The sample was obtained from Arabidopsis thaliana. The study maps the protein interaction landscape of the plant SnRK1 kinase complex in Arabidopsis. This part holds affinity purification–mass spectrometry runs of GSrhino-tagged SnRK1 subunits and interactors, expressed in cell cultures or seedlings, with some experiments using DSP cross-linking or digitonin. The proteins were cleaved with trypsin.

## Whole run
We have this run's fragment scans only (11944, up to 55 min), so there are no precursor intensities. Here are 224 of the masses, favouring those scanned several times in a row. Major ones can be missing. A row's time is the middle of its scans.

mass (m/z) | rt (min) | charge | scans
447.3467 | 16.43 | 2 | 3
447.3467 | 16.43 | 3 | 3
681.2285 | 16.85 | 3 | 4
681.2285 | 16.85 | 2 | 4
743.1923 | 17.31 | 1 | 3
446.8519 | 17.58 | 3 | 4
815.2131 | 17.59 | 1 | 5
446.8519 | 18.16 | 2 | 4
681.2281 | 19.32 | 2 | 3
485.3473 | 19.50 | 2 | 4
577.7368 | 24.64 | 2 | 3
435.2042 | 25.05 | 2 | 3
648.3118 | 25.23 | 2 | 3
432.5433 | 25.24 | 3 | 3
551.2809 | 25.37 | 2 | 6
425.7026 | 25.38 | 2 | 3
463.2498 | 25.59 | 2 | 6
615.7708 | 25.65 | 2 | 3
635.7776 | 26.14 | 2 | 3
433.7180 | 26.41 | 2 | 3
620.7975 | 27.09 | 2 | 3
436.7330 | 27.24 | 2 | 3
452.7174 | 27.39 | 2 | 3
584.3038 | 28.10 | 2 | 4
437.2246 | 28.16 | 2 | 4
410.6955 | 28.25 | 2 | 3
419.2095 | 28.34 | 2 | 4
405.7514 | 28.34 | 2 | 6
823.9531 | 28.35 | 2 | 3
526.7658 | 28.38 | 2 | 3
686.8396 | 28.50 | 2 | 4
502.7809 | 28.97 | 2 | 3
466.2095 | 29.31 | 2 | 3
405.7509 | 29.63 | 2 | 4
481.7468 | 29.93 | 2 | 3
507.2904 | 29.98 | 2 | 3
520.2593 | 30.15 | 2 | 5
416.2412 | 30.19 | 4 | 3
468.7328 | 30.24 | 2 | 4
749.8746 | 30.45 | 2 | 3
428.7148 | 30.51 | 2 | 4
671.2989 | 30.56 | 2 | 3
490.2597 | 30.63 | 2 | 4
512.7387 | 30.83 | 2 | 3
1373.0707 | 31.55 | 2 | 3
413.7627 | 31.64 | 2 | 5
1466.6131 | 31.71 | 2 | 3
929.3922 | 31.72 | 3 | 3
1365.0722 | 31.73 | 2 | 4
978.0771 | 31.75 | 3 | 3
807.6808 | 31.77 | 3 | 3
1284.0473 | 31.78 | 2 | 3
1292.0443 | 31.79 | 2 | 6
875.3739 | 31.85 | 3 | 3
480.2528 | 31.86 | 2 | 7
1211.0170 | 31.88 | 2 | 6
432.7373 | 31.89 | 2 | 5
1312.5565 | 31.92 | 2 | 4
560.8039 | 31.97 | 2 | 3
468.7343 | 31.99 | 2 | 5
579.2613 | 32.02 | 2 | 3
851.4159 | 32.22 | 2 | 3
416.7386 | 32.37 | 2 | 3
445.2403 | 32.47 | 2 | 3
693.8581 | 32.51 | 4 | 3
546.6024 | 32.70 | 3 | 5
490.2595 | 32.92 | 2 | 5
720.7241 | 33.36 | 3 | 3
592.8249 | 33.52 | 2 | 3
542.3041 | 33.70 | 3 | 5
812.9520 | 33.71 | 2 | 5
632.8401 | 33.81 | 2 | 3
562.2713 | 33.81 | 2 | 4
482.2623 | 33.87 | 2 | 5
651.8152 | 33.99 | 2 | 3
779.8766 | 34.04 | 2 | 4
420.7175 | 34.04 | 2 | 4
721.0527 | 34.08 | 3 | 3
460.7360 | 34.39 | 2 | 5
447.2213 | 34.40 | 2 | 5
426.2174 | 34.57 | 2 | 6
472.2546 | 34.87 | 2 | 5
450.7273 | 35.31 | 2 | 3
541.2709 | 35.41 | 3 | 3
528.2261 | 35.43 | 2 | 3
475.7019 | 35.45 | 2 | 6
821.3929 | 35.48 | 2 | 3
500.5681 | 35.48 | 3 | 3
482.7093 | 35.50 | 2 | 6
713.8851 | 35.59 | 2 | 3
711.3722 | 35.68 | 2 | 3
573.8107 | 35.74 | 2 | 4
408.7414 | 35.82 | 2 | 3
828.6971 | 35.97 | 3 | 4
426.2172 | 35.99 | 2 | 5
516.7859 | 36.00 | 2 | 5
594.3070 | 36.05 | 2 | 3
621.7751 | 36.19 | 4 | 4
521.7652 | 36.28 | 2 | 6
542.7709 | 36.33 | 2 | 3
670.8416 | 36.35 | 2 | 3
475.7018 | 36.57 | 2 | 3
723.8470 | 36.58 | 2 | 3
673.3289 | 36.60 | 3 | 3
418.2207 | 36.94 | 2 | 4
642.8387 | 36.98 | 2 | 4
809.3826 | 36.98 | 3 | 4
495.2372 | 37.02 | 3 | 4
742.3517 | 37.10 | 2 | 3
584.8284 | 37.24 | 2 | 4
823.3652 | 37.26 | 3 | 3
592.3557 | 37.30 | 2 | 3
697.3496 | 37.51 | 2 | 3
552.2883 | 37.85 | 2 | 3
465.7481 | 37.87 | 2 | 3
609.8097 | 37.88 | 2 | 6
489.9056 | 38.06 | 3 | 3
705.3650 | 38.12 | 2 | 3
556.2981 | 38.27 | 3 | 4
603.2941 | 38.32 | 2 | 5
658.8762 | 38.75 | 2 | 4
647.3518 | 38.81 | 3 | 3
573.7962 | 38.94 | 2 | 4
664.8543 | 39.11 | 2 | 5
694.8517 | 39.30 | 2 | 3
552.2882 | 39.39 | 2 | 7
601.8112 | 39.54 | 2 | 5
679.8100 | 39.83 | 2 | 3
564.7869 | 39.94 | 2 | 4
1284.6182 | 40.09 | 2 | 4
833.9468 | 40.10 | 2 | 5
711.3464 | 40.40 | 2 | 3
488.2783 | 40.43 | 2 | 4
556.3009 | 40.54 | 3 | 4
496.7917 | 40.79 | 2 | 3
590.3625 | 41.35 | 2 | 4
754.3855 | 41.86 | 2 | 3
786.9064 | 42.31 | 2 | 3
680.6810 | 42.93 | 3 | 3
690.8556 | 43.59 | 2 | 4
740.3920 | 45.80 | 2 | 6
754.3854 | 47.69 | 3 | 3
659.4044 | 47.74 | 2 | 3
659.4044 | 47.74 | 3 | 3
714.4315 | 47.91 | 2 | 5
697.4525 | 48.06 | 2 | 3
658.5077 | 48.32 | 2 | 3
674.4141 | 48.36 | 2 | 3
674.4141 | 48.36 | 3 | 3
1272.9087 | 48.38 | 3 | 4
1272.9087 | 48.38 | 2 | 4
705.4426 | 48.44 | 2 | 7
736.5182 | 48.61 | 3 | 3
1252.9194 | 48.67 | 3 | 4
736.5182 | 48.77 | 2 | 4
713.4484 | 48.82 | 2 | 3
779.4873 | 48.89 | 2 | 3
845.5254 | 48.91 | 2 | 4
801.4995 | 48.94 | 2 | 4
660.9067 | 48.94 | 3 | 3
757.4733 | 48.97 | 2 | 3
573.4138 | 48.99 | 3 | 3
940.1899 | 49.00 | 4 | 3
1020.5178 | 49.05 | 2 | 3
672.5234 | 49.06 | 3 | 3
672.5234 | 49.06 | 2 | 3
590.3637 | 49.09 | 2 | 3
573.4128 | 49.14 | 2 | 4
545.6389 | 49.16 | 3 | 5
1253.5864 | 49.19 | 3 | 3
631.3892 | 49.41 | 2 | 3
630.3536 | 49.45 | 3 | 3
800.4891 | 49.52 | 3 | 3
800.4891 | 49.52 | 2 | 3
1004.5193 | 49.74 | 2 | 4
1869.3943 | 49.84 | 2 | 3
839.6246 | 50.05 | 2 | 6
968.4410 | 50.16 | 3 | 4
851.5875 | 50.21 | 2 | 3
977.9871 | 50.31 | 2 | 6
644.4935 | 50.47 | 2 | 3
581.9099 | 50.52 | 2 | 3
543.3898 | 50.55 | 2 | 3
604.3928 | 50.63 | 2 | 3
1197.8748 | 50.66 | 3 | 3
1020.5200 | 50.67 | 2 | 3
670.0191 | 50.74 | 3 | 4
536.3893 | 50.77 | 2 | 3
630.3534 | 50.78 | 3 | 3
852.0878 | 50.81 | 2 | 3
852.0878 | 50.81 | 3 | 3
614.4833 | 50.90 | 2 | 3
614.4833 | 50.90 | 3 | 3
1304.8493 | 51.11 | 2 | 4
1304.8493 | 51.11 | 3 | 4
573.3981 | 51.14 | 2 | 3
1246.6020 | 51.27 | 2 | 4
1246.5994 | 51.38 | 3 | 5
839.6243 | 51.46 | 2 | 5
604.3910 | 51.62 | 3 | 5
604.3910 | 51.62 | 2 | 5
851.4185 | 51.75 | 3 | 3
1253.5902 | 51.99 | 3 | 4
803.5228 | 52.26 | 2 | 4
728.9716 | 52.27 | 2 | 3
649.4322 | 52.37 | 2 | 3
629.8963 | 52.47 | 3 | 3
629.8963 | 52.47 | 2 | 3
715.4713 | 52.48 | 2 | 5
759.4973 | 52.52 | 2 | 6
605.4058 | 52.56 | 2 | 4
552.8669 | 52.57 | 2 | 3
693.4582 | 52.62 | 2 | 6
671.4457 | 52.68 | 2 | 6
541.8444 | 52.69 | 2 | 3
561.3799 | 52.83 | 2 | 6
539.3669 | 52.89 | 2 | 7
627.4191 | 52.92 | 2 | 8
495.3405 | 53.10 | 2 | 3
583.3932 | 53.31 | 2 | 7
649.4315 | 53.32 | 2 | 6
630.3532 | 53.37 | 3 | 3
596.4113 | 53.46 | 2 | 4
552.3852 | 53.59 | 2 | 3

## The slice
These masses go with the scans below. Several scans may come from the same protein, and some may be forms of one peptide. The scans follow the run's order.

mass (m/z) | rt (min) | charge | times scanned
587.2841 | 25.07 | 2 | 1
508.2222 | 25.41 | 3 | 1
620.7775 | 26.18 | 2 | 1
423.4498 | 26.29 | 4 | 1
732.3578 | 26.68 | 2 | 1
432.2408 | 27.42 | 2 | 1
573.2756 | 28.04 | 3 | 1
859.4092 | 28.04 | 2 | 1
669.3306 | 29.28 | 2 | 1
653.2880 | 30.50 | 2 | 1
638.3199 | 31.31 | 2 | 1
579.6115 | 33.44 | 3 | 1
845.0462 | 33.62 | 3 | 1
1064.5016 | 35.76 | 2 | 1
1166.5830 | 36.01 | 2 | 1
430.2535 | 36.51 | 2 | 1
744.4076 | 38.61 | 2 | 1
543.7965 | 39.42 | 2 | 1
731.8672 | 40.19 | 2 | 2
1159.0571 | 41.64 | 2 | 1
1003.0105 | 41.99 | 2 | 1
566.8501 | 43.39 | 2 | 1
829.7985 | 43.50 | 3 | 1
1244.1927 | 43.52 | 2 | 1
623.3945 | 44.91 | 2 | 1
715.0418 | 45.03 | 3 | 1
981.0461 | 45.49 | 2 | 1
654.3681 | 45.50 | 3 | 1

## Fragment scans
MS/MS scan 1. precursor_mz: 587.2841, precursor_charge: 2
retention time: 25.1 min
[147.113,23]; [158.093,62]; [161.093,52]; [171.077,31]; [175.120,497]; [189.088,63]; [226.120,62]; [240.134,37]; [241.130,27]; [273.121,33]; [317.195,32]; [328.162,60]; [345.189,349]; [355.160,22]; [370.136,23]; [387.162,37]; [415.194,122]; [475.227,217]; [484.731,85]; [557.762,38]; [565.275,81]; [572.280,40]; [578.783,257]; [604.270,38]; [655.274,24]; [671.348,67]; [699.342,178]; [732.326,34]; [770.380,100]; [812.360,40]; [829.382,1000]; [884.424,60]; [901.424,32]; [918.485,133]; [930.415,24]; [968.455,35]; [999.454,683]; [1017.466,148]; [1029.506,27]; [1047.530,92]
Fragment matches:
m/z 158.093: y1-NH3
m/z 161.093: a2
m/z 171.077: b2-H2O
m/z 175.120: y1
m/z 189.088: b2
m/z 226.120: int PQ
m/z 273.121: y2-NH3
m/z 317.195: a3
m/z 328.162: b3-NH3
m/z 345.189: b3
m/z 355.160: int PQE
m/z 387.162: y3-NH3
m/z 415.194: y7(2+)
m/z 475.227: y4
m/z 484.731: y8-NH3(2+)
m/z 604.270: y5
m/z 655.274: int PQEAND
m/z 671.348: a6
m/z 699.342: b6
m/z 732.326: y6
m/z 770.380: b7
m/z 812.360: y7-NH3
m/z 829.382: y7
m/z 884.424: b8
m/z 968.455: y8-NH3
m/z 999.454: b9
Proposed peptides:
  STRPQEANDR - confident

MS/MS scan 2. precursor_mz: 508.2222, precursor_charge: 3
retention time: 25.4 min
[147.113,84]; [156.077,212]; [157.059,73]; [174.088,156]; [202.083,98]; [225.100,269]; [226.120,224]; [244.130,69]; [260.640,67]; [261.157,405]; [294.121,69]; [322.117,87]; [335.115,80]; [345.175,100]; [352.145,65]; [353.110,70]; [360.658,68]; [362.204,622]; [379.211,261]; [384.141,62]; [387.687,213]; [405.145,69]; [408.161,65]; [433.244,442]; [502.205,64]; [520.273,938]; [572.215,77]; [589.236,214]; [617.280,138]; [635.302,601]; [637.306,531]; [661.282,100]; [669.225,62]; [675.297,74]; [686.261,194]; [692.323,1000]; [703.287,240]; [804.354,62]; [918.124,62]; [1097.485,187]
Fragment matches:
m/z 147.113: y1
m/z 174.088: a2
m/z 202.083: b2
m/z 225.100: int SH
m/z 244.130: y2-NH3
m/z 260.640: y5(2+)
m/z 261.157: y2
m/z 345.175: y3-NH3
m/z 352.145: b6(2+)
m/z 362.204: y3
m/z 408.161: b4-H2O
m/z 433.244: y4
m/z 502.205: b9(2+)
m/z 520.273: y5
m/z 572.215: b5-NH3
m/z 589.236: b5
m/z 617.280: y6-H2O
m/z 635.302: y6
m/z 661.282: y12(2+)
m/z 675.297: y7-NH3
m/z 686.261: b6-NH3
m/z 692.323: y7
m/z 703.287: b6
m/z 1097.485: y10
Proposed peptides:
  NSSHYNQGDSATNK - confident

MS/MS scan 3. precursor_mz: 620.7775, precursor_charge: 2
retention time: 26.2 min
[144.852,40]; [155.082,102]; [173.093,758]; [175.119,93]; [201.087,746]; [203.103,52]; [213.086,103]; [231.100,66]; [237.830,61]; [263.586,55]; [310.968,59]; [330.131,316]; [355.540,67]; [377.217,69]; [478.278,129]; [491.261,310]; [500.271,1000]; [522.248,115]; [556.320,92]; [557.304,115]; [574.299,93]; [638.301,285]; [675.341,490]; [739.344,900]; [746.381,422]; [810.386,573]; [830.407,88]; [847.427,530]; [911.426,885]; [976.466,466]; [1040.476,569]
Fragment matches:
m/z 173.093: a2
m/z 175.119: y1
m/z 201.087: b2
m/z 203.103: int TT
m/z 213.086: int ET-H2O
m/z 231.100: int ET
m/z 330.131: b3
m/z 377.217: y3
m/z 491.261: y4
m/z 574.299: y5-CH4SO
m/z 638.301: y5
m/z 675.341: y6-CH4SO
m/z 739.344: y6
m/z 746.381: y7-CH4SO
m/z 810.386: y7
m/z 847.427: y8-CH4SO
m/z 911.426: y8
m/z 1040.476: y9
Proposed peptides:
  AEETATM(+15.99)NTTR - confident

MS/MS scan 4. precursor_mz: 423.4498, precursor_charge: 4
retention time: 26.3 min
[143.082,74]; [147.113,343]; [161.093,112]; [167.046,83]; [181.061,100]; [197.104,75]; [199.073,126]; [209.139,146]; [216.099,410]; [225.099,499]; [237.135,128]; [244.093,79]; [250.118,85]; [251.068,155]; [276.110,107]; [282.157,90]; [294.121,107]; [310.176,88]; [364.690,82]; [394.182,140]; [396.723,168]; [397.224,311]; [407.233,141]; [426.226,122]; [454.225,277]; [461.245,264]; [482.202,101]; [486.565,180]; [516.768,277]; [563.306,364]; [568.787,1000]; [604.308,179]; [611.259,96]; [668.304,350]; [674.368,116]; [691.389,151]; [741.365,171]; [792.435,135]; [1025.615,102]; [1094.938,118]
Fragment matches:
m/z 147.113: y1
m/z 197.104: int SH-CO
m/z 216.099: a2
m/z 225.099: int SH
m/z 244.093: b2
m/z 310.176: y2
m/z 396.723: y6(2+)
m/z 407.233: y3
m/z 454.225: y11(3+)
m/z 461.245: y7(2+)
m/z 482.202: int HSQE
m/z 516.768: y8-NH3(2+)
m/z 568.787: y9(2+)
m/z 674.368: y5-NH3
m/z 691.389: y5
m/z 792.435: y6
Proposed peptides:
  NESSHSQETQRPYK - confident

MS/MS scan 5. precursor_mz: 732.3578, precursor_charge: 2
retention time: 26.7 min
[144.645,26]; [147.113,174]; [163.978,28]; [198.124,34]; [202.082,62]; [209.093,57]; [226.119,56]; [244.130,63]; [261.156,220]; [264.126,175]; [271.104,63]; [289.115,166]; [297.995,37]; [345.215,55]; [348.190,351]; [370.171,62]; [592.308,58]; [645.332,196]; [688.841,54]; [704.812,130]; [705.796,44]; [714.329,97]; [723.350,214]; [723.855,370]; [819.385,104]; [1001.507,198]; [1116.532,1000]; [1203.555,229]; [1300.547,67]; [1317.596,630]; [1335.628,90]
Fragment matches:
m/z 147.113: y1
m/z 202.082: b3
m/z 244.130: y2-NH3
m/z 261.156: y2
m/z 271.104: b4-H2O
m/z 289.115: b4
m/z 348.190: y3
m/z 370.171: b5-H2O
m/z 645.332: b7
m/z 688.841: y14(2+)
m/z 723.350: parent-H2O(2+)
m/z 723.855: parent-H2O(2+) iso1
m/z 819.385: y8
m/z 1001.507: b11
m/z 1116.532: b12
m/z 1203.555: b13
m/z 1317.596: b14
Proposed peptides:
  SGGSVTRPSTADSNK - confident

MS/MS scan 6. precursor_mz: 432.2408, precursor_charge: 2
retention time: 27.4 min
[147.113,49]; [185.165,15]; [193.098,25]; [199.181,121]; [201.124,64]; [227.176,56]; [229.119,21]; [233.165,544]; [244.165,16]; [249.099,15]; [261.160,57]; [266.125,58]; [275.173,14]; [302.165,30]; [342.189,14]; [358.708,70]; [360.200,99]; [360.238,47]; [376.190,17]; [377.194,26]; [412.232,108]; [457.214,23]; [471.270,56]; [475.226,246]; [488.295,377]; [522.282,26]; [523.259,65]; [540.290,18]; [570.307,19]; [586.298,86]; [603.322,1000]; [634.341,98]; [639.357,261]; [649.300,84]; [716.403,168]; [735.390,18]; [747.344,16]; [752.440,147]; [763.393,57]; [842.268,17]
Fragment matches:
m/z 147.113: y1
m/z 201.124: int ID-CO
m/z 229.119: int ID
m/z 233.165: a2
m/z 261.160: b2
m/z 302.165: y5(2+)
m/z 342.189: int QGR
m/z 358.708: y6(2+)
m/z 360.238: y3
m/z 376.190: b3
m/z 457.214: int DQGR
m/z 471.270: y4-NH3
m/z 488.295: y4
m/z 586.298: y5-NH3
m/z 603.322: y5
m/z 716.403: y6
Proposed peptides:
  FIDQGRK - confident

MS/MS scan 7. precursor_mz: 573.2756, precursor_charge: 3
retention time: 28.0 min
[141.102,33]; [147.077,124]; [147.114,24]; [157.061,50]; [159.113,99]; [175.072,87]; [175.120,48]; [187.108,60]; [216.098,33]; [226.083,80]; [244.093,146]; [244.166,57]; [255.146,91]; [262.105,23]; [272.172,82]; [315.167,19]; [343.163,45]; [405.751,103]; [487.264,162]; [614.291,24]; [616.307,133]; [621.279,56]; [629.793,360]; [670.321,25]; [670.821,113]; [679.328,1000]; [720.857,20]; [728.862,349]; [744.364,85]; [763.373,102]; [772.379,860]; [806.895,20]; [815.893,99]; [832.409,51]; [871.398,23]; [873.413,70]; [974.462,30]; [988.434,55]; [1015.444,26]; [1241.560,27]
Fragment matches:
m/z 147.077: a2
m/z 157.061: b2-H2O
m/z 159.113: int SV-CO
m/z 175.072: b2
m/z 175.120: y1
m/z 187.108: int SV
m/z 216.098: int SQ
m/z 244.093: b3-H2O
m/z 255.146: y2-NH3
m/z 262.105: b3
m/z 272.172: y2
m/z 343.163: b4-H2O
m/z 487.264: y4
m/z 616.307: y5
m/z 621.279: y10-NH3(2+)
m/z 629.793: y10(2+)
m/z 670.321: y11-H2O(2+)
m/z 670.821: y11-NH3(2+)
m/z 679.328: y11(2+)
m/z 728.862: y12(2+)
m/z 744.364: y6
m/z 763.373: y13-H2O(2+)
m/z 772.379: y13(2+)
m/z 806.895: y14-H2O(2+)
m/z 815.893: y14(2+)
m/z 873.413: y7
m/z 974.462: b9
m/z 988.434: y8
m/z 1241.560: y10-NH3
Proposed peptides:
  SSSVVNRDEQESQPR - confident

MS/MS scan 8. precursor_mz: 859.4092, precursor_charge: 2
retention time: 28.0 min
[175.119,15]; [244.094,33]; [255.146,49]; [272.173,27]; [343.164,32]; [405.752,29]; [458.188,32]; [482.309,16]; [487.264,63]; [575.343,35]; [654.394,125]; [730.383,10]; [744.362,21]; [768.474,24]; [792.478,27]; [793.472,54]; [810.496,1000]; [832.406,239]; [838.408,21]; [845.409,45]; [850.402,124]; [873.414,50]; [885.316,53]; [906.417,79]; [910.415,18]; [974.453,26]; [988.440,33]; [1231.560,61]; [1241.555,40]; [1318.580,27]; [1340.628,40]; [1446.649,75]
Same neutral mass as scan 7, in a different charge state and at about the same time. Shared peaks include scan 7's b9, y1, y2, y4, y6, y7 and y8.
Fragment matches:
m/z 175.119: y1
m/z 244.094: b3-H2O
m/z 255.146: y2-NH3
m/z 272.173: y2
m/z 343.164: b4-H2O
m/z 487.264: y4
m/z 730.383: b7
m/z 744.362: y6
m/z 845.409: b8
m/z 850.402: parent-H2O(2+)
m/z 873.414: y7
m/z 974.453: b9
m/z 988.440: y8
m/z 1231.560: b11
m/z 1241.555: y10-NH3
m/z 1318.580: b12
m/z 1340.628: y11-NH3
m/z 1446.649: b13
Proposed peptides:
  SSSVVNRDEQESQPR - confident

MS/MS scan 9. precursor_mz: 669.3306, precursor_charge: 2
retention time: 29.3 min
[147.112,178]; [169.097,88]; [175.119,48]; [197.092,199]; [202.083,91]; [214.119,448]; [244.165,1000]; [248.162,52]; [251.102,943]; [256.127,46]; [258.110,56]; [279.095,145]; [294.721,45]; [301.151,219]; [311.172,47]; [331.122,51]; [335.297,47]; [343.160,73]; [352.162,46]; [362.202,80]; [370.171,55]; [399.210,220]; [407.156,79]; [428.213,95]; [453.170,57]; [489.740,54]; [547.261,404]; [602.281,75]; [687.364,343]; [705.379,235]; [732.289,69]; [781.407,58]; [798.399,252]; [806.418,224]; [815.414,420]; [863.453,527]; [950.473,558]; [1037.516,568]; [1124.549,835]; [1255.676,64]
Fragment matches:
m/z 147.112: y1
m/z 197.092: b2-NH3
m/z 202.083: int NS
m/z 214.119: b2
m/z 244.165: y2
m/z 301.151: b3
m/z 370.171: b4-H2O
m/z 687.364: y7-H2O
m/z 705.379: y7
m/z 806.418: y8
m/z 863.453: y9
m/z 950.473: y10
m/z 1037.516: y11
m/z 1124.549: y12
Proposed peptides:
  VNSSSGTSSSSIPK - confident

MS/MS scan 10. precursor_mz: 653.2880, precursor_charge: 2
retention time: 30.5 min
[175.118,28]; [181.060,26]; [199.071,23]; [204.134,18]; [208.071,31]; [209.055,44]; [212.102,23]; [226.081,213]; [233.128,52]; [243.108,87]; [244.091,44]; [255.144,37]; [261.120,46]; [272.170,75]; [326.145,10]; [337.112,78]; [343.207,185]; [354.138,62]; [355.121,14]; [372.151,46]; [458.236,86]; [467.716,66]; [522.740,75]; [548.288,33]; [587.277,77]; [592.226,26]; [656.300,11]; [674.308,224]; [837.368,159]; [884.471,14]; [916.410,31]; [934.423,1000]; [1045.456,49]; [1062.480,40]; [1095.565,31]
Fragment matches:
m/z 175.118: y1
m/z 226.081: b2-H2O
m/z 233.128: int PY-CO
m/z 243.108: int NQ
m/z 244.091: b2
m/z 255.144: y2-NH3
m/z 261.120: int PY
m/z 272.170: y2
m/z 343.207: y3
m/z 354.138: b3-H2O
m/z 355.121: b3-NH3
m/z 372.151: b3
m/z 458.236: y4
m/z 467.716: y8(2+)
m/z 522.740: y9-H2O(2+)
m/z 587.277: y5
m/z 592.226: int PYSED
m/z 656.300: y6-H2O
m/z 674.308: y6
m/z 837.368: y7
m/z 916.410: y8-H2O
m/z 934.423: y8
m/z 1045.456: y9-NH3
m/z 1062.480: y9
Proposed peptides:
  ENQPYSEDAPR - confident

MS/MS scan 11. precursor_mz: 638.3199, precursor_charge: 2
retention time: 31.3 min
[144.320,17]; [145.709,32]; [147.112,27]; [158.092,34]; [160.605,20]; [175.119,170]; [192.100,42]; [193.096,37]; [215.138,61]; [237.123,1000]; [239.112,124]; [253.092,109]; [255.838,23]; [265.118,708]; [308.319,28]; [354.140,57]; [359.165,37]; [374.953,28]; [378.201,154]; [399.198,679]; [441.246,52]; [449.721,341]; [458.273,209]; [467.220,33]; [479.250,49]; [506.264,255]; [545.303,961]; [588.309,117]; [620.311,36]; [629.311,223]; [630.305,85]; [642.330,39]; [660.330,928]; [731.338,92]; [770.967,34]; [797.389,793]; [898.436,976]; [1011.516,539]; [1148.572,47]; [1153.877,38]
Fragment matches:
m/z 158.092: y1-NH3
m/z 175.119: y1
m/z 215.138: int LT
m/z 237.123: a2
m/z 239.112: int TH
m/z 253.092: int HD
m/z 265.118: b2
m/z 354.140: int THD
m/z 378.201: b3
m/z 399.198: y7(2+)
m/z 441.246: y4-NH3
m/z 449.721: y8(2+)
m/z 458.273: y4
m/z 479.250: b4
m/z 506.264: y9(2+)
m/z 545.303: y5
m/z 629.311: parent-H2O(2+)
m/z 660.330: y6
m/z 731.338: b6
m/z 797.389: y7
m/z 898.436: y8
m/z 1011.516: y9
Proposed peptides:
  TYLTHDSPSVR - confident

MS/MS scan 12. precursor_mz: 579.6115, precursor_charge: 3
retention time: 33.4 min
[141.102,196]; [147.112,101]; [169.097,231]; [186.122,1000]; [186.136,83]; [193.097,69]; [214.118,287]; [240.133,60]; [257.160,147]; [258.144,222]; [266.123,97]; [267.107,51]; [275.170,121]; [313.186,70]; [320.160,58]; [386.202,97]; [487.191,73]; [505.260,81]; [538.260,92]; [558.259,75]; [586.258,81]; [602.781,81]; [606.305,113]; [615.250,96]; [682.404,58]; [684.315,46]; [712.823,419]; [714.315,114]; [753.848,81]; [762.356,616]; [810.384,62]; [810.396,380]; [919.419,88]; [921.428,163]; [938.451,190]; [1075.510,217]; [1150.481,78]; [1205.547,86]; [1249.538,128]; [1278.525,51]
Fragment matches:
m/z 147.112: y1
m/z 186.122: a2
m/z 214.118: b2
m/z 257.160: y2-H2O
m/z 258.144: y2-NH3
m/z 266.123: int HQ
m/z 267.107: int EH
m/z 275.170: y2
m/z 313.186: b3
m/z 320.160: int VGY
m/z 386.202: y3-H2O
m/z 487.191: int GYEH
m/z 505.260: y4
m/z 538.260: y9(2+)
m/z 602.781: y10(2+)
m/z 606.305: y5
m/z 684.315: y11(2+)
m/z 712.823: y12(2+)
m/z 753.848: y13-NH3(2+)
m/z 762.356: y13(2+)
m/z 810.396: y7
m/z 921.428: y8-NH3
m/z 938.451: y8
m/z 1075.510: y9
Proposed peptides:
  NVVGYEHQGFTTEQK - confident

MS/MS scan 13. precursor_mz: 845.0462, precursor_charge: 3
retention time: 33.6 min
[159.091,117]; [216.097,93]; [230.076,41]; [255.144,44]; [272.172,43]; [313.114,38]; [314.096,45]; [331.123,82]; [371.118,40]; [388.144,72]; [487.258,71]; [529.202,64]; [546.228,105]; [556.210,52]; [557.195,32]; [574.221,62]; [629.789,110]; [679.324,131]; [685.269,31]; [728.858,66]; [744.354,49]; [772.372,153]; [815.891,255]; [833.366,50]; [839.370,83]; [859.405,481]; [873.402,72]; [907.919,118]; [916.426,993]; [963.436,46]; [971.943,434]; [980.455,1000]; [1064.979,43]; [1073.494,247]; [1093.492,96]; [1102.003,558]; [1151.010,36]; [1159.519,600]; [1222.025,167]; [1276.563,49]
Compared with scan 7, this peptide measures about 815.31 Da heavier. The peaks in common include that scan's y4, y6, y7, y10(2+), y11(2+), y12(2+), y13(2+) and y14(2+).
Fragment matches:
m/z 159.091: W immonium
m/z 216.097: b2
m/z 230.076: int ND
m/z 255.144: y2-NH3
m/z 272.172: y2
m/z 313.114: b3-H2O
m/z 314.096: b3-NH3
m/z 331.123: b3
m/z 371.118: b4-NH3
m/z 388.144: b4
m/z 487.258: y4
m/z 546.228: a5
m/z 556.210: b5-H2O
m/z 557.195: b5-NH3
m/z 574.221: b5
m/z 629.789: y10(2+)
m/z 679.324: y11(2+)
m/z 728.858: y12(2+)
m/z 744.354: y6
m/z 772.372: y13(2+)
m/z 815.891: y14(2+)
m/z 839.370: parent-NH3(3+)
m/z 859.405: y15(2+)
m/z 873.402: y7
m/z 907.919: y16-NH3(2+)
m/z 916.426: y16(2+)
m/z 971.943: y17-NH3(2+)
m/z 980.455: y17(2+)
m/z 1064.979: y18-NH3(2+)
m/z 1073.494: y18(2+)
m/z 1093.492: y19-NH3(2+)
m/z 1102.003: y19(2+)
m/z 1151.010: y20-NH3(2+)
m/z 1159.519: y20(2+)
Proposed peptides:
  TNDGWQNSSSVVNRDEQESQPR - confident

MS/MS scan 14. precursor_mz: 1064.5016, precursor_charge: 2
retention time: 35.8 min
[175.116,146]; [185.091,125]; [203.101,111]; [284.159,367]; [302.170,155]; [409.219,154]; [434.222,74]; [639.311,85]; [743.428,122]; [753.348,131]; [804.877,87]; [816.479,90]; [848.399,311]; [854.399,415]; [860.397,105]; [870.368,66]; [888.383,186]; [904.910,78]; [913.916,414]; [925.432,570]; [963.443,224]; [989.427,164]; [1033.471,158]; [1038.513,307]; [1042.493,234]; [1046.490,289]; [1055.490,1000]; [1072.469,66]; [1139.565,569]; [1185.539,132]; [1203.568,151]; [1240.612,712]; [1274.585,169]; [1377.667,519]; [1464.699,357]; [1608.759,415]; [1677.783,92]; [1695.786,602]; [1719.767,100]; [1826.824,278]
Fragment matches:
m/z 175.116: y1
m/z 185.091: b2-H2O
m/z 203.101: b2
m/z 284.159: b3-H2O
m/z 302.170: b3
m/z 409.219: y3
m/z 639.311: y5
m/z 753.348: y6
m/z 804.877: y15(2+)
m/z 848.399: y16(2+)
m/z 854.399: y7
m/z 860.397: b17(2+)
m/z 870.368: b9-H2O
m/z 888.383: b9
m/z 904.910: y17-H2O(2+)
m/z 913.916: y17(2+)
m/z 925.432: y8
m/z 963.443: y18(2+)
m/z 989.427: b10
m/z 1038.513: y9
m/z 1055.490: parent-H2O(2+)
m/z 1072.469: b11-H2O
m/z 1139.565: y10
m/z 1185.539: b12-H2O
m/z 1203.568: b12
m/z 1240.612: y11
m/z 1274.585: b13
m/z 1377.667: y12
m/z 1464.699: y13
m/z 1608.759: y15
m/z 1677.783: y16-H2O
m/z 1695.786: y16
m/z 1719.767: b17
m/z 1826.824: y17
Proposed peptides:
  TTVMSGSSHTTLATNTESFR - confident

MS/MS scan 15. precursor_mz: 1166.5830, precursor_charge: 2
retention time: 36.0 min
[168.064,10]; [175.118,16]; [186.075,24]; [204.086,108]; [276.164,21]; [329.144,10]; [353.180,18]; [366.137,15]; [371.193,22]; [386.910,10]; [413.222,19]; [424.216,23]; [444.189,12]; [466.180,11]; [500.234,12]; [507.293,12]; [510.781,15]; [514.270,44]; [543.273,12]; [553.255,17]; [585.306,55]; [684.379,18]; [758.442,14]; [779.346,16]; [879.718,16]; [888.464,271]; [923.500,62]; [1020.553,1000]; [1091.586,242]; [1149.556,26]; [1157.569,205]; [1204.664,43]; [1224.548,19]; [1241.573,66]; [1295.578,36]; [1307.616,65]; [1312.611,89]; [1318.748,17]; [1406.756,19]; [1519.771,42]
Fragment matches:
m/z 175.118: y1
m/z 276.164: y2
m/z 329.144: int QAE
m/z 353.180: b3-H2O
m/z 371.193: b3
m/z 413.222: y3
m/z 424.216: b4-H2O
m/z 507.293: int PPAAVA
m/z 514.270: y4
m/z 553.255: b5-H2O
m/z 585.306: y5
m/z 684.379: y6
m/z 923.500: y9
m/z 1020.553: y10
m/z 1091.586: y11
m/z 1157.569: parent-H2O(2+)
m/z 1204.664: y12
m/z 1224.548: b11-NH3
m/z 1241.573: b11
m/z 1295.578: b12-NH3
m/z 1312.611: b12
m/z 1519.771: y15
Proposed peptides:
  ELQAEQNNSNLAPPAAVATHTR - confident

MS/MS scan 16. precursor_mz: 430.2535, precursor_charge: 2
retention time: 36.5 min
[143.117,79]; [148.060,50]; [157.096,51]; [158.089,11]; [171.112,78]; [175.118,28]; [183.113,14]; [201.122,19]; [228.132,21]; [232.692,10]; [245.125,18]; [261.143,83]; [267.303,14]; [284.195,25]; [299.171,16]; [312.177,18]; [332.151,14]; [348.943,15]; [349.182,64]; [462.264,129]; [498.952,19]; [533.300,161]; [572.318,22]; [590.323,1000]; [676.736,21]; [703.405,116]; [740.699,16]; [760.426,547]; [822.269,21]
Fragment matches:
m/z 143.117: int GI-CO
m/z 157.096: b2
m/z 158.089: y1-NH3
m/z 171.112: int GI
m/z 175.118: y1
m/z 183.113: int LS-H2O
m/z 201.122: int LS
m/z 228.132: int GIG
m/z 245.125: y2-NH3
m/z 299.171: int GIGA
m/z 332.151: y3-NH3
m/z 349.182: y3
m/z 462.264: y4
m/z 533.300: y5
m/z 572.318: y6-H2O
m/z 590.323: y6
m/z 703.405: y7
m/z 760.426: y8
Proposed peptides:
  VGIGALSSR - confident

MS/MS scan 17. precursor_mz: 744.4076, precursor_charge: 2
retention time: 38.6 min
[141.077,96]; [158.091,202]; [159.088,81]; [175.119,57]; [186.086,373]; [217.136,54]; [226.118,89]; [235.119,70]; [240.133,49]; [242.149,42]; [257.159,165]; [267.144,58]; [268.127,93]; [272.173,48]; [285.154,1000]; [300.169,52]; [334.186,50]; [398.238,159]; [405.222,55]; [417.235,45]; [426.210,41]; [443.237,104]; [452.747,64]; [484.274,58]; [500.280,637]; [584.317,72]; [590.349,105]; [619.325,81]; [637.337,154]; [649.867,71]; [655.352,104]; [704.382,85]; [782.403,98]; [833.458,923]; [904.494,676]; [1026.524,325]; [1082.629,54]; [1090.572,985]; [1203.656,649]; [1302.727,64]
Fragment matches:
m/z 158.091: a2
m/z 186.086: b2
m/z 226.118: int PQ
m/z 235.119: int HP
m/z 257.159: a3
m/z 267.144: b3-H2O
m/z 268.127: b3-NH3
m/z 272.173: int IW-CO
m/z 285.154: b3
m/z 300.169: int IW
m/z 334.186: int PVH
m/z 398.238: b4
m/z 405.222: int APVH
m/z 417.235: y7(2+)
m/z 452.747: y8(2+)
m/z 500.280: y4
m/z 584.317: b5
m/z 637.337: y5
m/z 655.352: b6
m/z 833.458: y7
m/z 904.494: y8
m/z 1090.572: y9
m/z 1203.656: y10
m/z 1302.727: y11
Proposed peptides:
  NAVIWAPVHPQQK - confident

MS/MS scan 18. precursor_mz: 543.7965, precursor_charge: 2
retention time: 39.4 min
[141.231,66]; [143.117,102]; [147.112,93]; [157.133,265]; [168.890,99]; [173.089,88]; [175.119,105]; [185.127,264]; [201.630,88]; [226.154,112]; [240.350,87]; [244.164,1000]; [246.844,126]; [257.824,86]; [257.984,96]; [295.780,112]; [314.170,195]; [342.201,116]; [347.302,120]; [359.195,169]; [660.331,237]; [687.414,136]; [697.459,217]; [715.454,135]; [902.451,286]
Fragment matches:
m/z 147.112: y1
m/z 157.133: a2
m/z 185.127: b2
m/z 226.154: y2-H2O
m/z 244.164: y2
m/z 314.170: b3
m/z 342.201: int EIV
m/z 359.195: y3
m/z 660.331: y6
m/z 902.451: y8
Proposed peptides:
  LAEIVMADPK - confident

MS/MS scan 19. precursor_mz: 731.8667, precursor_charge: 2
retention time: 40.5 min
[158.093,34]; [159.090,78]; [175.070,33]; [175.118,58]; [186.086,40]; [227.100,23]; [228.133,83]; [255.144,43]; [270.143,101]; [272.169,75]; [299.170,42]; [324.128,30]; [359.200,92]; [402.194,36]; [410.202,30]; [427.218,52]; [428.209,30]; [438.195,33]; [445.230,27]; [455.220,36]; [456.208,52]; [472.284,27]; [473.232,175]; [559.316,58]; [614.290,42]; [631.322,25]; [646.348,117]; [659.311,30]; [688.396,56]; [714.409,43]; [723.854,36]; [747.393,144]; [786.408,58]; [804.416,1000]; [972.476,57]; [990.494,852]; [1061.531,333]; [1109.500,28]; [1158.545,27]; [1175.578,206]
Fragment matches:
m/z 158.093: y1-NH3
m/z 159.090: W immonium
m/z 175.070: b2
m/z 175.118: y1
m/z 186.086: int NA
m/z 228.133: int LN
m/z 255.144: y2-NH3
m/z 270.143: b3-H2O
m/z 272.169: y2
m/z 299.170: int LNA
m/z 359.200: y3
m/z 402.194: b4
m/z 455.220: b5-H2O
m/z 456.208: b5-NH3
m/z 472.284: y4
m/z 473.232: b5
m/z 559.316: y5
m/z 646.348: y6
m/z 659.311: b6
m/z 747.393: y7
m/z 786.408: y8-H2O
m/z 804.416: y8
m/z 972.476: y9-H2O
m/z 990.494: y9
m/z 1061.531: y10
m/z 1158.545: y11-NH3
m/z 1175.578: y11
Proposed peptides:
  SSLNAWGTSSLSPR - confident

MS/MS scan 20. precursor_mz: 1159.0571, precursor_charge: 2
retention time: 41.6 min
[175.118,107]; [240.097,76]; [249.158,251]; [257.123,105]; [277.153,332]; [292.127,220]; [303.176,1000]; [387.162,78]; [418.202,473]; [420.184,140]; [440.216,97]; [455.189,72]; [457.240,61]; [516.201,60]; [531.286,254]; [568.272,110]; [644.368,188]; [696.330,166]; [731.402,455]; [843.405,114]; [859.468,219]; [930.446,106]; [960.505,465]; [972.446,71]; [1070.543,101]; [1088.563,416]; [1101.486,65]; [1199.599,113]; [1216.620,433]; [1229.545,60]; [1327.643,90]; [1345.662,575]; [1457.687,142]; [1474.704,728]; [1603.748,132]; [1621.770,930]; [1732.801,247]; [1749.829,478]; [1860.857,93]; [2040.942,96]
Fragment matches:
m/z 175.118: y1
m/z 249.158: a2
m/z 257.123: int QQ
m/z 277.153: b2
m/z 292.127: int YQ
m/z 303.176: y2
m/z 418.202: y3
m/z 420.184: int YQQ
m/z 440.216: b3
m/z 455.189: int YYQ
m/z 531.286: y4
m/z 568.272: b4
m/z 644.368: y5
m/z 696.330: b5
m/z 731.402: y6
m/z 843.405: b6
m/z 930.446: y15-H2O(2+)
m/z 960.505: y8
m/z 972.446: b7
m/z 1070.543: y9-H2O
m/z 1088.563: y9
m/z 1101.486: b8
m/z 1199.599: y10-NH3
m/z 1216.620: y10
m/z 1229.545: b9
m/z 1327.643: y11-H2O
m/z 1345.662: y11
m/z 1457.687: y12-NH3
m/z 1474.704: y12
m/z 1603.748: y13-H2O
m/z 1621.770: y13
m/z 1732.801: y14-NH3
m/z 1749.829: y14
m/z 1860.857: y15-NH3
m/z 2040.942: y16
Proposed peptides:
  IYYQQFEEQQTQSLIDQR - confident

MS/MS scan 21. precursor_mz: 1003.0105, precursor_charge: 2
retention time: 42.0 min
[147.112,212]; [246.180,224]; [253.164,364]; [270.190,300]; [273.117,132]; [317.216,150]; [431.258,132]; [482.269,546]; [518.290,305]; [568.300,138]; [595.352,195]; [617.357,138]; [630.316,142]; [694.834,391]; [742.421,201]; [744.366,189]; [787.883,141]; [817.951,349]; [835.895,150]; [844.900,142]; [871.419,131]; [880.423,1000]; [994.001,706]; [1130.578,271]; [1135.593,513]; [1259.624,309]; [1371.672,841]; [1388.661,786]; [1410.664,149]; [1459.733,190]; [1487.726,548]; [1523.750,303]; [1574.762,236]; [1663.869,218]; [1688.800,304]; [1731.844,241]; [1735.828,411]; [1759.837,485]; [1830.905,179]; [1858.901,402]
Fragment matches:
m/z 147.112: y1
m/z 246.180: y2
m/z 253.164: b2-NH3
m/z 270.190: b2
m/z 273.117: int SNA
m/z 317.216: y3
m/z 431.258: y4
m/z 482.269: b4
m/z 518.290: y5
m/z 595.352: b5
m/z 617.357: y6
m/z 630.316: b11(2+)
m/z 694.834: b12(2+)
m/z 742.421: b6
m/z 744.366: b13(2+)
m/z 787.883: b14(2+)
m/z 835.895: b15-H2O(2+)
m/z 844.900: b15(2+)
m/z 871.419: b16-H2O(2+)
m/z 880.423: b16(2+)
m/z 994.001: parent-H2O(2+)
m/z 1130.578: b10
m/z 1259.624: b11
m/z 1388.661: b12
m/z 1410.664: y13
m/z 1459.733: a13
m/z 1487.726: b13
m/z 1523.750: y14
m/z 1574.762: b14
m/z 1688.800: b15
m/z 1731.844: a16
m/z 1735.828: y16
m/z 1759.837: b16
m/z 1830.905: a17
m/z 1858.901: b17
Proposed peptides:
  LRPDIFGTTEEEVSNAVK - confident

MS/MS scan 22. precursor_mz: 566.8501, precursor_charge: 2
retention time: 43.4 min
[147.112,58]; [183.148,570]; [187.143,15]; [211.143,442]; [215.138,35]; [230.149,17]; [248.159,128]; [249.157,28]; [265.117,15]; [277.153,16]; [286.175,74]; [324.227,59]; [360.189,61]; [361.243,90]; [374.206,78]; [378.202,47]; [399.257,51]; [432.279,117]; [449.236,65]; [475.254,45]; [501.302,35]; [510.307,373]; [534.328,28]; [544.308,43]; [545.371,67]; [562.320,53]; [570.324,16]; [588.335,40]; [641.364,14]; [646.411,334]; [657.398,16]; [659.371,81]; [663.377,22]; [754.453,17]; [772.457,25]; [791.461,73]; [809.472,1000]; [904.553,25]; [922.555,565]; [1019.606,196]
Fragment matches:
m/z 147.112: y1
m/z 183.148: a2
m/z 187.143: int TL-CO
m/z 211.143: b2
m/z 215.138: int TL
m/z 230.149: y2-H2O
m/z 248.159: y2
m/z 249.157: int LY-CO
m/z 265.117: int YT
m/z 277.153: int LY
m/z 286.175: int TLA
m/z 324.227: b3
m/z 360.189: int LYT-H2O
m/z 361.243: y3
m/z 374.206: int PLY
m/z 378.202: int LYT
m/z 399.257: int TLAL
m/z 432.279: y4
m/z 449.236: int YTLA
m/z 475.254: int PLYT
m/z 501.302: y9-H2O(2+)
m/z 510.307: y9(2+)
m/z 570.324: b5-H2O
m/z 588.335: b5
m/z 646.411: y6
m/z 659.371: int PLYTLA
m/z 754.453: b7-H2O
m/z 772.457: b7
m/z 791.461: y7-H2O
m/z 809.472: y7
m/z 904.553: y8-H2O
m/z 922.555: y8
m/z 1019.606: y9
Proposed peptides:
  LPLYTLALTK - confident

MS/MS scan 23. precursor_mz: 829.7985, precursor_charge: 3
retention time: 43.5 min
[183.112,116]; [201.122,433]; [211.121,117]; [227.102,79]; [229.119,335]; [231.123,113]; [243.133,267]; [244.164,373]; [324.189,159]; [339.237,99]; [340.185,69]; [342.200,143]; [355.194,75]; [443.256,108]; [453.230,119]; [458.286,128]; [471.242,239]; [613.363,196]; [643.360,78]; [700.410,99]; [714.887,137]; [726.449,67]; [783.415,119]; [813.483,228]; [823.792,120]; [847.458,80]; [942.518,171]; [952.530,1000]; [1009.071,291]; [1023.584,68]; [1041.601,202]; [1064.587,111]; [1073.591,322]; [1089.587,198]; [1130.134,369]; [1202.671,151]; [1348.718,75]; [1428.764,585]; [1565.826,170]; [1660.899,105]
Fragment matches:
m/z 201.122: a2
m/z 227.102: int PE
m/z 229.119: b2
m/z 243.133: int IE
m/z 244.164: y2
m/z 324.189: b3-H2O
m/z 339.237: int PIK
m/z 340.185: int ELP
m/z 342.200: b3
m/z 355.194: y3-NH3
m/z 443.256: y4
m/z 453.230: b4-H2O
m/z 471.242: b4
m/z 613.363: y6
m/z 643.360: b11(2+)
m/z 714.887: y13(2+)
m/z 726.449: y7
m/z 783.415: y14(2+)
m/z 813.483: y8
m/z 823.792: parent-H2O(3+)
m/z 847.458: y15(2+)
m/z 942.518: y9
m/z 952.530: y17(2+)
m/z 1009.071: y18(2+)
m/z 1041.601: b9-H2O
m/z 1064.587: y19-H2O(2+)
m/z 1073.591: y19(2+)
m/z 1089.587: y10
m/z 1130.134: y20(2+)
m/z 1202.671: y11
m/z 1428.764: y13
m/z 1565.826: y14
Proposed peptides:
  EVIELPIKHPELFESLGIAQPK - confident

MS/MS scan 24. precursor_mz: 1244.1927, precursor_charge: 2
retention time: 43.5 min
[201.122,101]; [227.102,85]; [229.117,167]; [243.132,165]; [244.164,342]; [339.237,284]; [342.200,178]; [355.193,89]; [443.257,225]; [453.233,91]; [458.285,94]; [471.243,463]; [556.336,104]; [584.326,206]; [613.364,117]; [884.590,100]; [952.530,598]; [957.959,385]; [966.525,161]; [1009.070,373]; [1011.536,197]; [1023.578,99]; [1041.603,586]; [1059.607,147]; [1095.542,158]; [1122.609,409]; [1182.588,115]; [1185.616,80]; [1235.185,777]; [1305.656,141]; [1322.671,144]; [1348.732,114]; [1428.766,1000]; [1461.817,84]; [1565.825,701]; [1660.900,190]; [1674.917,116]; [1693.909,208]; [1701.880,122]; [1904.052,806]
The same neutral mass as scan 23, at another charge and at about the same time. Shared peaks include that scan's b4, y2, y4, y6, y13, y14, y17(2+) and y18(2+).
Fragment matches:
m/z 201.122: a2
m/z 227.102: int PE
m/z 229.117: b2
m/z 243.132: int IE
m/z 244.164: y2
m/z 339.237: int PIK
m/z 342.200: b3
m/z 355.193: y3-NH3
m/z 443.257: y4
m/z 453.233: b4-H2O
m/z 471.243: b4
m/z 556.336: y5
m/z 584.326: b5
m/z 613.364: y6
m/z 952.530: y17(2+)
m/z 966.525: b17(2+)
m/z 1009.070: y18(2+)
m/z 1041.603: b9-H2O
m/z 1059.607: b9
m/z 1122.609: b20(2+)
m/z 1235.185: parent-H2O(2+)
m/z 1428.766: y13
m/z 1565.825: y14
m/z 1674.917: b14
m/z 1693.909: y15
m/z 1904.052: y17
Proposed peptides:
  EVIELPIKHPELFESLGIAQPK - confident

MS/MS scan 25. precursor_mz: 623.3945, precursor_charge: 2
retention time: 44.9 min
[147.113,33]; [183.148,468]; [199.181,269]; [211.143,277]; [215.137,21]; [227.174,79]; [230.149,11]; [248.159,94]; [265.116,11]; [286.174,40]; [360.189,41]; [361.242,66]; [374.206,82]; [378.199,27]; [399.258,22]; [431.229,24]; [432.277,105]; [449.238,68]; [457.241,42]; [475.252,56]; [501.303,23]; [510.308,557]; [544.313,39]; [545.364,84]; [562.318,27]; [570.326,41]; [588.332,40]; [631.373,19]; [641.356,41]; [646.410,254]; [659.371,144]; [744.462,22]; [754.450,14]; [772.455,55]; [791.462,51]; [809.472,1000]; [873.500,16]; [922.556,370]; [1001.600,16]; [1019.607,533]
Compared with scan 22, the neutral mass is about 113.09 Da heavier. Shared peaks include that scan's y2, y3, y4, y6, y7, y8, y9 and y9(2+).
Fragment matches:
m/z 147.113: y1
m/z 183.148: int LP-CO
m/z 199.181: a2
m/z 211.143: int LP
m/z 215.137: int TL
m/z 227.174: b2
m/z 230.149: y2-H2O
m/z 248.159: y2
m/z 265.116: int YT
m/z 286.174: int TLA
m/z 360.189: int LYT-H2O
m/z 361.242: y3
m/z 374.206: int PLY
m/z 378.199: int LYT
m/z 399.258: int TLAL
m/z 432.277: y4
m/z 449.238: int YTLA
m/z 475.252: int PLYT
m/z 501.303: y9-H2O(2+)
m/z 510.308: y9(2+)
m/z 545.364: y5
m/z 588.332: int PLYTL
m/z 646.410: y6
m/z 659.371: int PLYTLA
m/z 791.462: y7-H2O
m/z 809.472: y7
m/z 922.556: y8
m/z 1001.600: y9-H2O
m/z 1019.607: y9
Proposed peptides:
  LLPLYTLALTK - confident

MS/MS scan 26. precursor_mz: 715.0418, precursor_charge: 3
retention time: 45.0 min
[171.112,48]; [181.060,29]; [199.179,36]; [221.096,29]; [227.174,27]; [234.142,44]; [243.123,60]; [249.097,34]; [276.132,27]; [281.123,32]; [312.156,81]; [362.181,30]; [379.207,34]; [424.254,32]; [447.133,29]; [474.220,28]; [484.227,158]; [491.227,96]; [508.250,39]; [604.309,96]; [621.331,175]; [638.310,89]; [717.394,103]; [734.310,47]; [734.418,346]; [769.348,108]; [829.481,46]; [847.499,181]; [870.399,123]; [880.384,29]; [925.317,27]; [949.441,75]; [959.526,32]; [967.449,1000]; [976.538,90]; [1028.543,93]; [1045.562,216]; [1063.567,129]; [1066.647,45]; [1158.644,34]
Fragment matches:
m/z 199.179: int IL-CO
m/z 227.174: int IL
m/z 234.142: y2
m/z 249.097: b2-NH3
m/z 276.132: int FQ
m/z 362.181: b3-NH3
m/z 379.207: b3
m/z 424.254: b7(2+)
m/z 474.220: y4-NH3
m/z 484.227: y8(2+)
m/z 491.227: b4-NH3
m/z 508.250: b4
m/z 604.309: b5-NH3
m/z 621.331: b5
m/z 638.310: y5
m/z 717.394: b6-NH3
m/z 734.310: int PTMFQE
m/z 734.418: b6
m/z 769.348: y6
m/z 829.481: b7-H2O
m/z 847.499: b7
m/z 870.399: y7
m/z 949.441: y8-H2O
m/z 959.526: b8-NH3
m/z 967.449: y8
m/z 976.538: b8
m/z 1045.562: b9-H2O
m/z 1063.567: b9
m/z 1158.644: b10-H2O
Proposed peptides:
  QHLEILLESIPTMFQESK - confident

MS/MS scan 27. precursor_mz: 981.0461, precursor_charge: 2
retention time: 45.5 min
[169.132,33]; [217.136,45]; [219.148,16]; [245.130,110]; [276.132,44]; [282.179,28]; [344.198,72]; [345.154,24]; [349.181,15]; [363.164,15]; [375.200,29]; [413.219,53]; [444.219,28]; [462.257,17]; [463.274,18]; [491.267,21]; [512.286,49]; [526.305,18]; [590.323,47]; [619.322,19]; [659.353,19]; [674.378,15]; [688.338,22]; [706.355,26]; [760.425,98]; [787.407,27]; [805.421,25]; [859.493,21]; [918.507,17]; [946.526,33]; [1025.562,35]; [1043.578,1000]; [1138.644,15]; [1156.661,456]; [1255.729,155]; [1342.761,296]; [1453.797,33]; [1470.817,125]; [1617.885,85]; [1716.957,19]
Against scan 16, the neutral mass is about 1101.59 Da heavier. Shared peaks include scan 16's y3, y6 and y8.
Fragment matches:
m/z 217.136: a2
m/z 245.130: b2
m/z 276.132: int FQ
m/z 344.198: b3
m/z 345.154: int FQS-H2O
m/z 349.181: y3
m/z 363.164: int FQS
m/z 375.200: int VFQ
m/z 463.274: a4
m/z 491.267: b4
m/z 590.323: y6
m/z 619.322: b5
m/z 688.338: b6-H2O
m/z 706.355: b6
m/z 760.425: y8
m/z 787.407: b7-H2O
m/z 805.421: b7
m/z 859.493: y9
m/z 918.507: b8
m/z 946.526: y10
m/z 1025.562: y11-H2O
m/z 1043.578: y11
m/z 1138.644: y12-H2O
m/z 1156.661: y12
m/z 1255.729: y13
m/z 1342.761: y14
m/z 1453.797: y15-NH3
m/z 1470.817: y15
m/z 1617.885: y16
m/z 1716.957: y17
Proposed peptides:
  LMVFQSVLPSVGIGALSSR - confident

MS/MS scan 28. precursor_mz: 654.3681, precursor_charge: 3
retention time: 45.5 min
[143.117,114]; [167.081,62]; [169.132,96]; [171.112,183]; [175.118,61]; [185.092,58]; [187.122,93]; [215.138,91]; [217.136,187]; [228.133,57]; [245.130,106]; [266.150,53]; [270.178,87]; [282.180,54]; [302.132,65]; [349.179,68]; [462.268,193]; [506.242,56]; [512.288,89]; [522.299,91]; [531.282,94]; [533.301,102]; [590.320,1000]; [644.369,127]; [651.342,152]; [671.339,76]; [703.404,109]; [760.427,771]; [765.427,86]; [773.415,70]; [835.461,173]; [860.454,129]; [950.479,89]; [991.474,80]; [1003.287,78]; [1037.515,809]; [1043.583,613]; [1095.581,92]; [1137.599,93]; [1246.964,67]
The same neutral mass as scan 27, at another charge and at about the same time. The peaks in common include scan 27's b2, y3, y6, y8 and y11.
Fragment matches:
m/z 143.117: int GI-CO
m/z 167.081: int PS-H2O
m/z 171.112: int GI
m/z 175.118: y1
m/z 185.092: int PS
m/z 217.136: a2
m/z 228.133: int GIG
m/z 245.130: b2
m/z 270.178: int VGI
m/z 349.179: y3
m/z 462.268: y4
m/z 506.242: int MVFQ
m/z 522.299: y11(2+)
m/z 533.301: y5
m/z 590.320: y6
m/z 703.404: y7
m/z 760.427: y8
m/z 1043.583: y11
Proposed peptides:
  LMVFQSVLPSVGIGALSSR - confident

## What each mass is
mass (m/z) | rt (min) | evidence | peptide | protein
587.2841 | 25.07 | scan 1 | STRPQEANDR | a variant or close relative of MOS1
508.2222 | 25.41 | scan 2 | NSSHYNQGDSATNK | MOS1
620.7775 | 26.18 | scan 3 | AEETATM(+15.99)NTTR | MOS1
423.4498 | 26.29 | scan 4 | NESSHSQETQRPYK | MOS1
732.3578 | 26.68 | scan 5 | SGGSVTRPSTADSNK | MOS1
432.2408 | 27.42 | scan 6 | FIDQGRK | SEC24B (or a close relative)
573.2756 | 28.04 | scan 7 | SSSVVNRDEQESQPR | MOS1
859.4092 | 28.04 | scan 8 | SSSVVNRDEQESQPR | MOS1
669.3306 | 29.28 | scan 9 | VNSSSGTSSSSIPK | BZIP30
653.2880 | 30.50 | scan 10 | ENQPYSEDAPR | MOS1
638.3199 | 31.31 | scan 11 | TYLTHDSPSVR | At4g03120
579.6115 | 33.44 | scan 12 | NVVGYEHQGFTTEQK | MOS1
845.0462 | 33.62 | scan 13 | TNDGWQNSSSVVNRDEQESQPR | MOS1
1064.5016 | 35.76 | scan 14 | TTVMSGSSHTTLATNTESFR | MOS1
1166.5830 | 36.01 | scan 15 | ELQAEQNNSNLAPPAAVATHTR | At1g14650
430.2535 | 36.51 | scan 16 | VGIGALSSR | SEC24B
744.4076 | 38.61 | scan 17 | NAVIWAPVHPQQK | MOS1
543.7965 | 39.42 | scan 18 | LAEIVMADPK | BZIP30
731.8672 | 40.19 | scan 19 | SSLNAWGTSSLSPR | MOS1
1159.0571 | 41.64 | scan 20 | IYYQQFEEQQTQSLIDQR | At4g03120
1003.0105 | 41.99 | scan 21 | LRPDIFGTTEEEVSNAVK | At1g14650
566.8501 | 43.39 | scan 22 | LPLYTLALTK | SEC24B
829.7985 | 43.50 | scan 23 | EVIELPIKHPELFESLGIAQPK | RPT6A (or a close relative)
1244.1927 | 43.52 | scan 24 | EVIELPIKHPELFESLGIAQPK | RPT6A (or a close relative)
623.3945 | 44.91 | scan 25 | LLPLYTLALTK | SEC24B
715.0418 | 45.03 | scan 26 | QHLEILLESIPTMFQESK | SEC24B
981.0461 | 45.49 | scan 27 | LMVFQSVLPSVGIGALSSR | SEC24B
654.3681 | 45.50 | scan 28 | LMVFQSVLPSVGIGALSSR | SEC24B

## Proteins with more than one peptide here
- Scans 1, 2, 3, 4, 5, 7, 8, 10, 12, 13, 14, 17 and 19: 12 peptides of Protein MODIFIER OF SNC1 1 (MOS1, Q9SB63) or of its close relatives.
- Scans 6, 16, 22, 25, 26, 27 and 28: 6 peptides of Protein transport protein SEC24 B (SEC24B, Q9M291). These scans cover residues 446-452, 597-614, 638-656 and 905-915 of its 1096 residues. 1 of the peptides could also come from a close relative.
- Scans 9 and 18: 2 peptides of bZIP transcription factor 30 (BZIP30, Q9SIG8). These scans cover residues 16-29 and 363-372 of its 519 residues.
- Scans 11 and 20: 2 peptides of U1 small nuclear ribonucleoprotein C (At4g03120, Q56XE4). These scans cover residues 11-21 and 36-53 of its 207 residues.
- Scans 15 and 21: 2 peptides of Probable splicing factor 3A subunit 1 (At1g14650, Q8RXF1). These scans cover residues 36-57 and 471-488 of its 785 residues.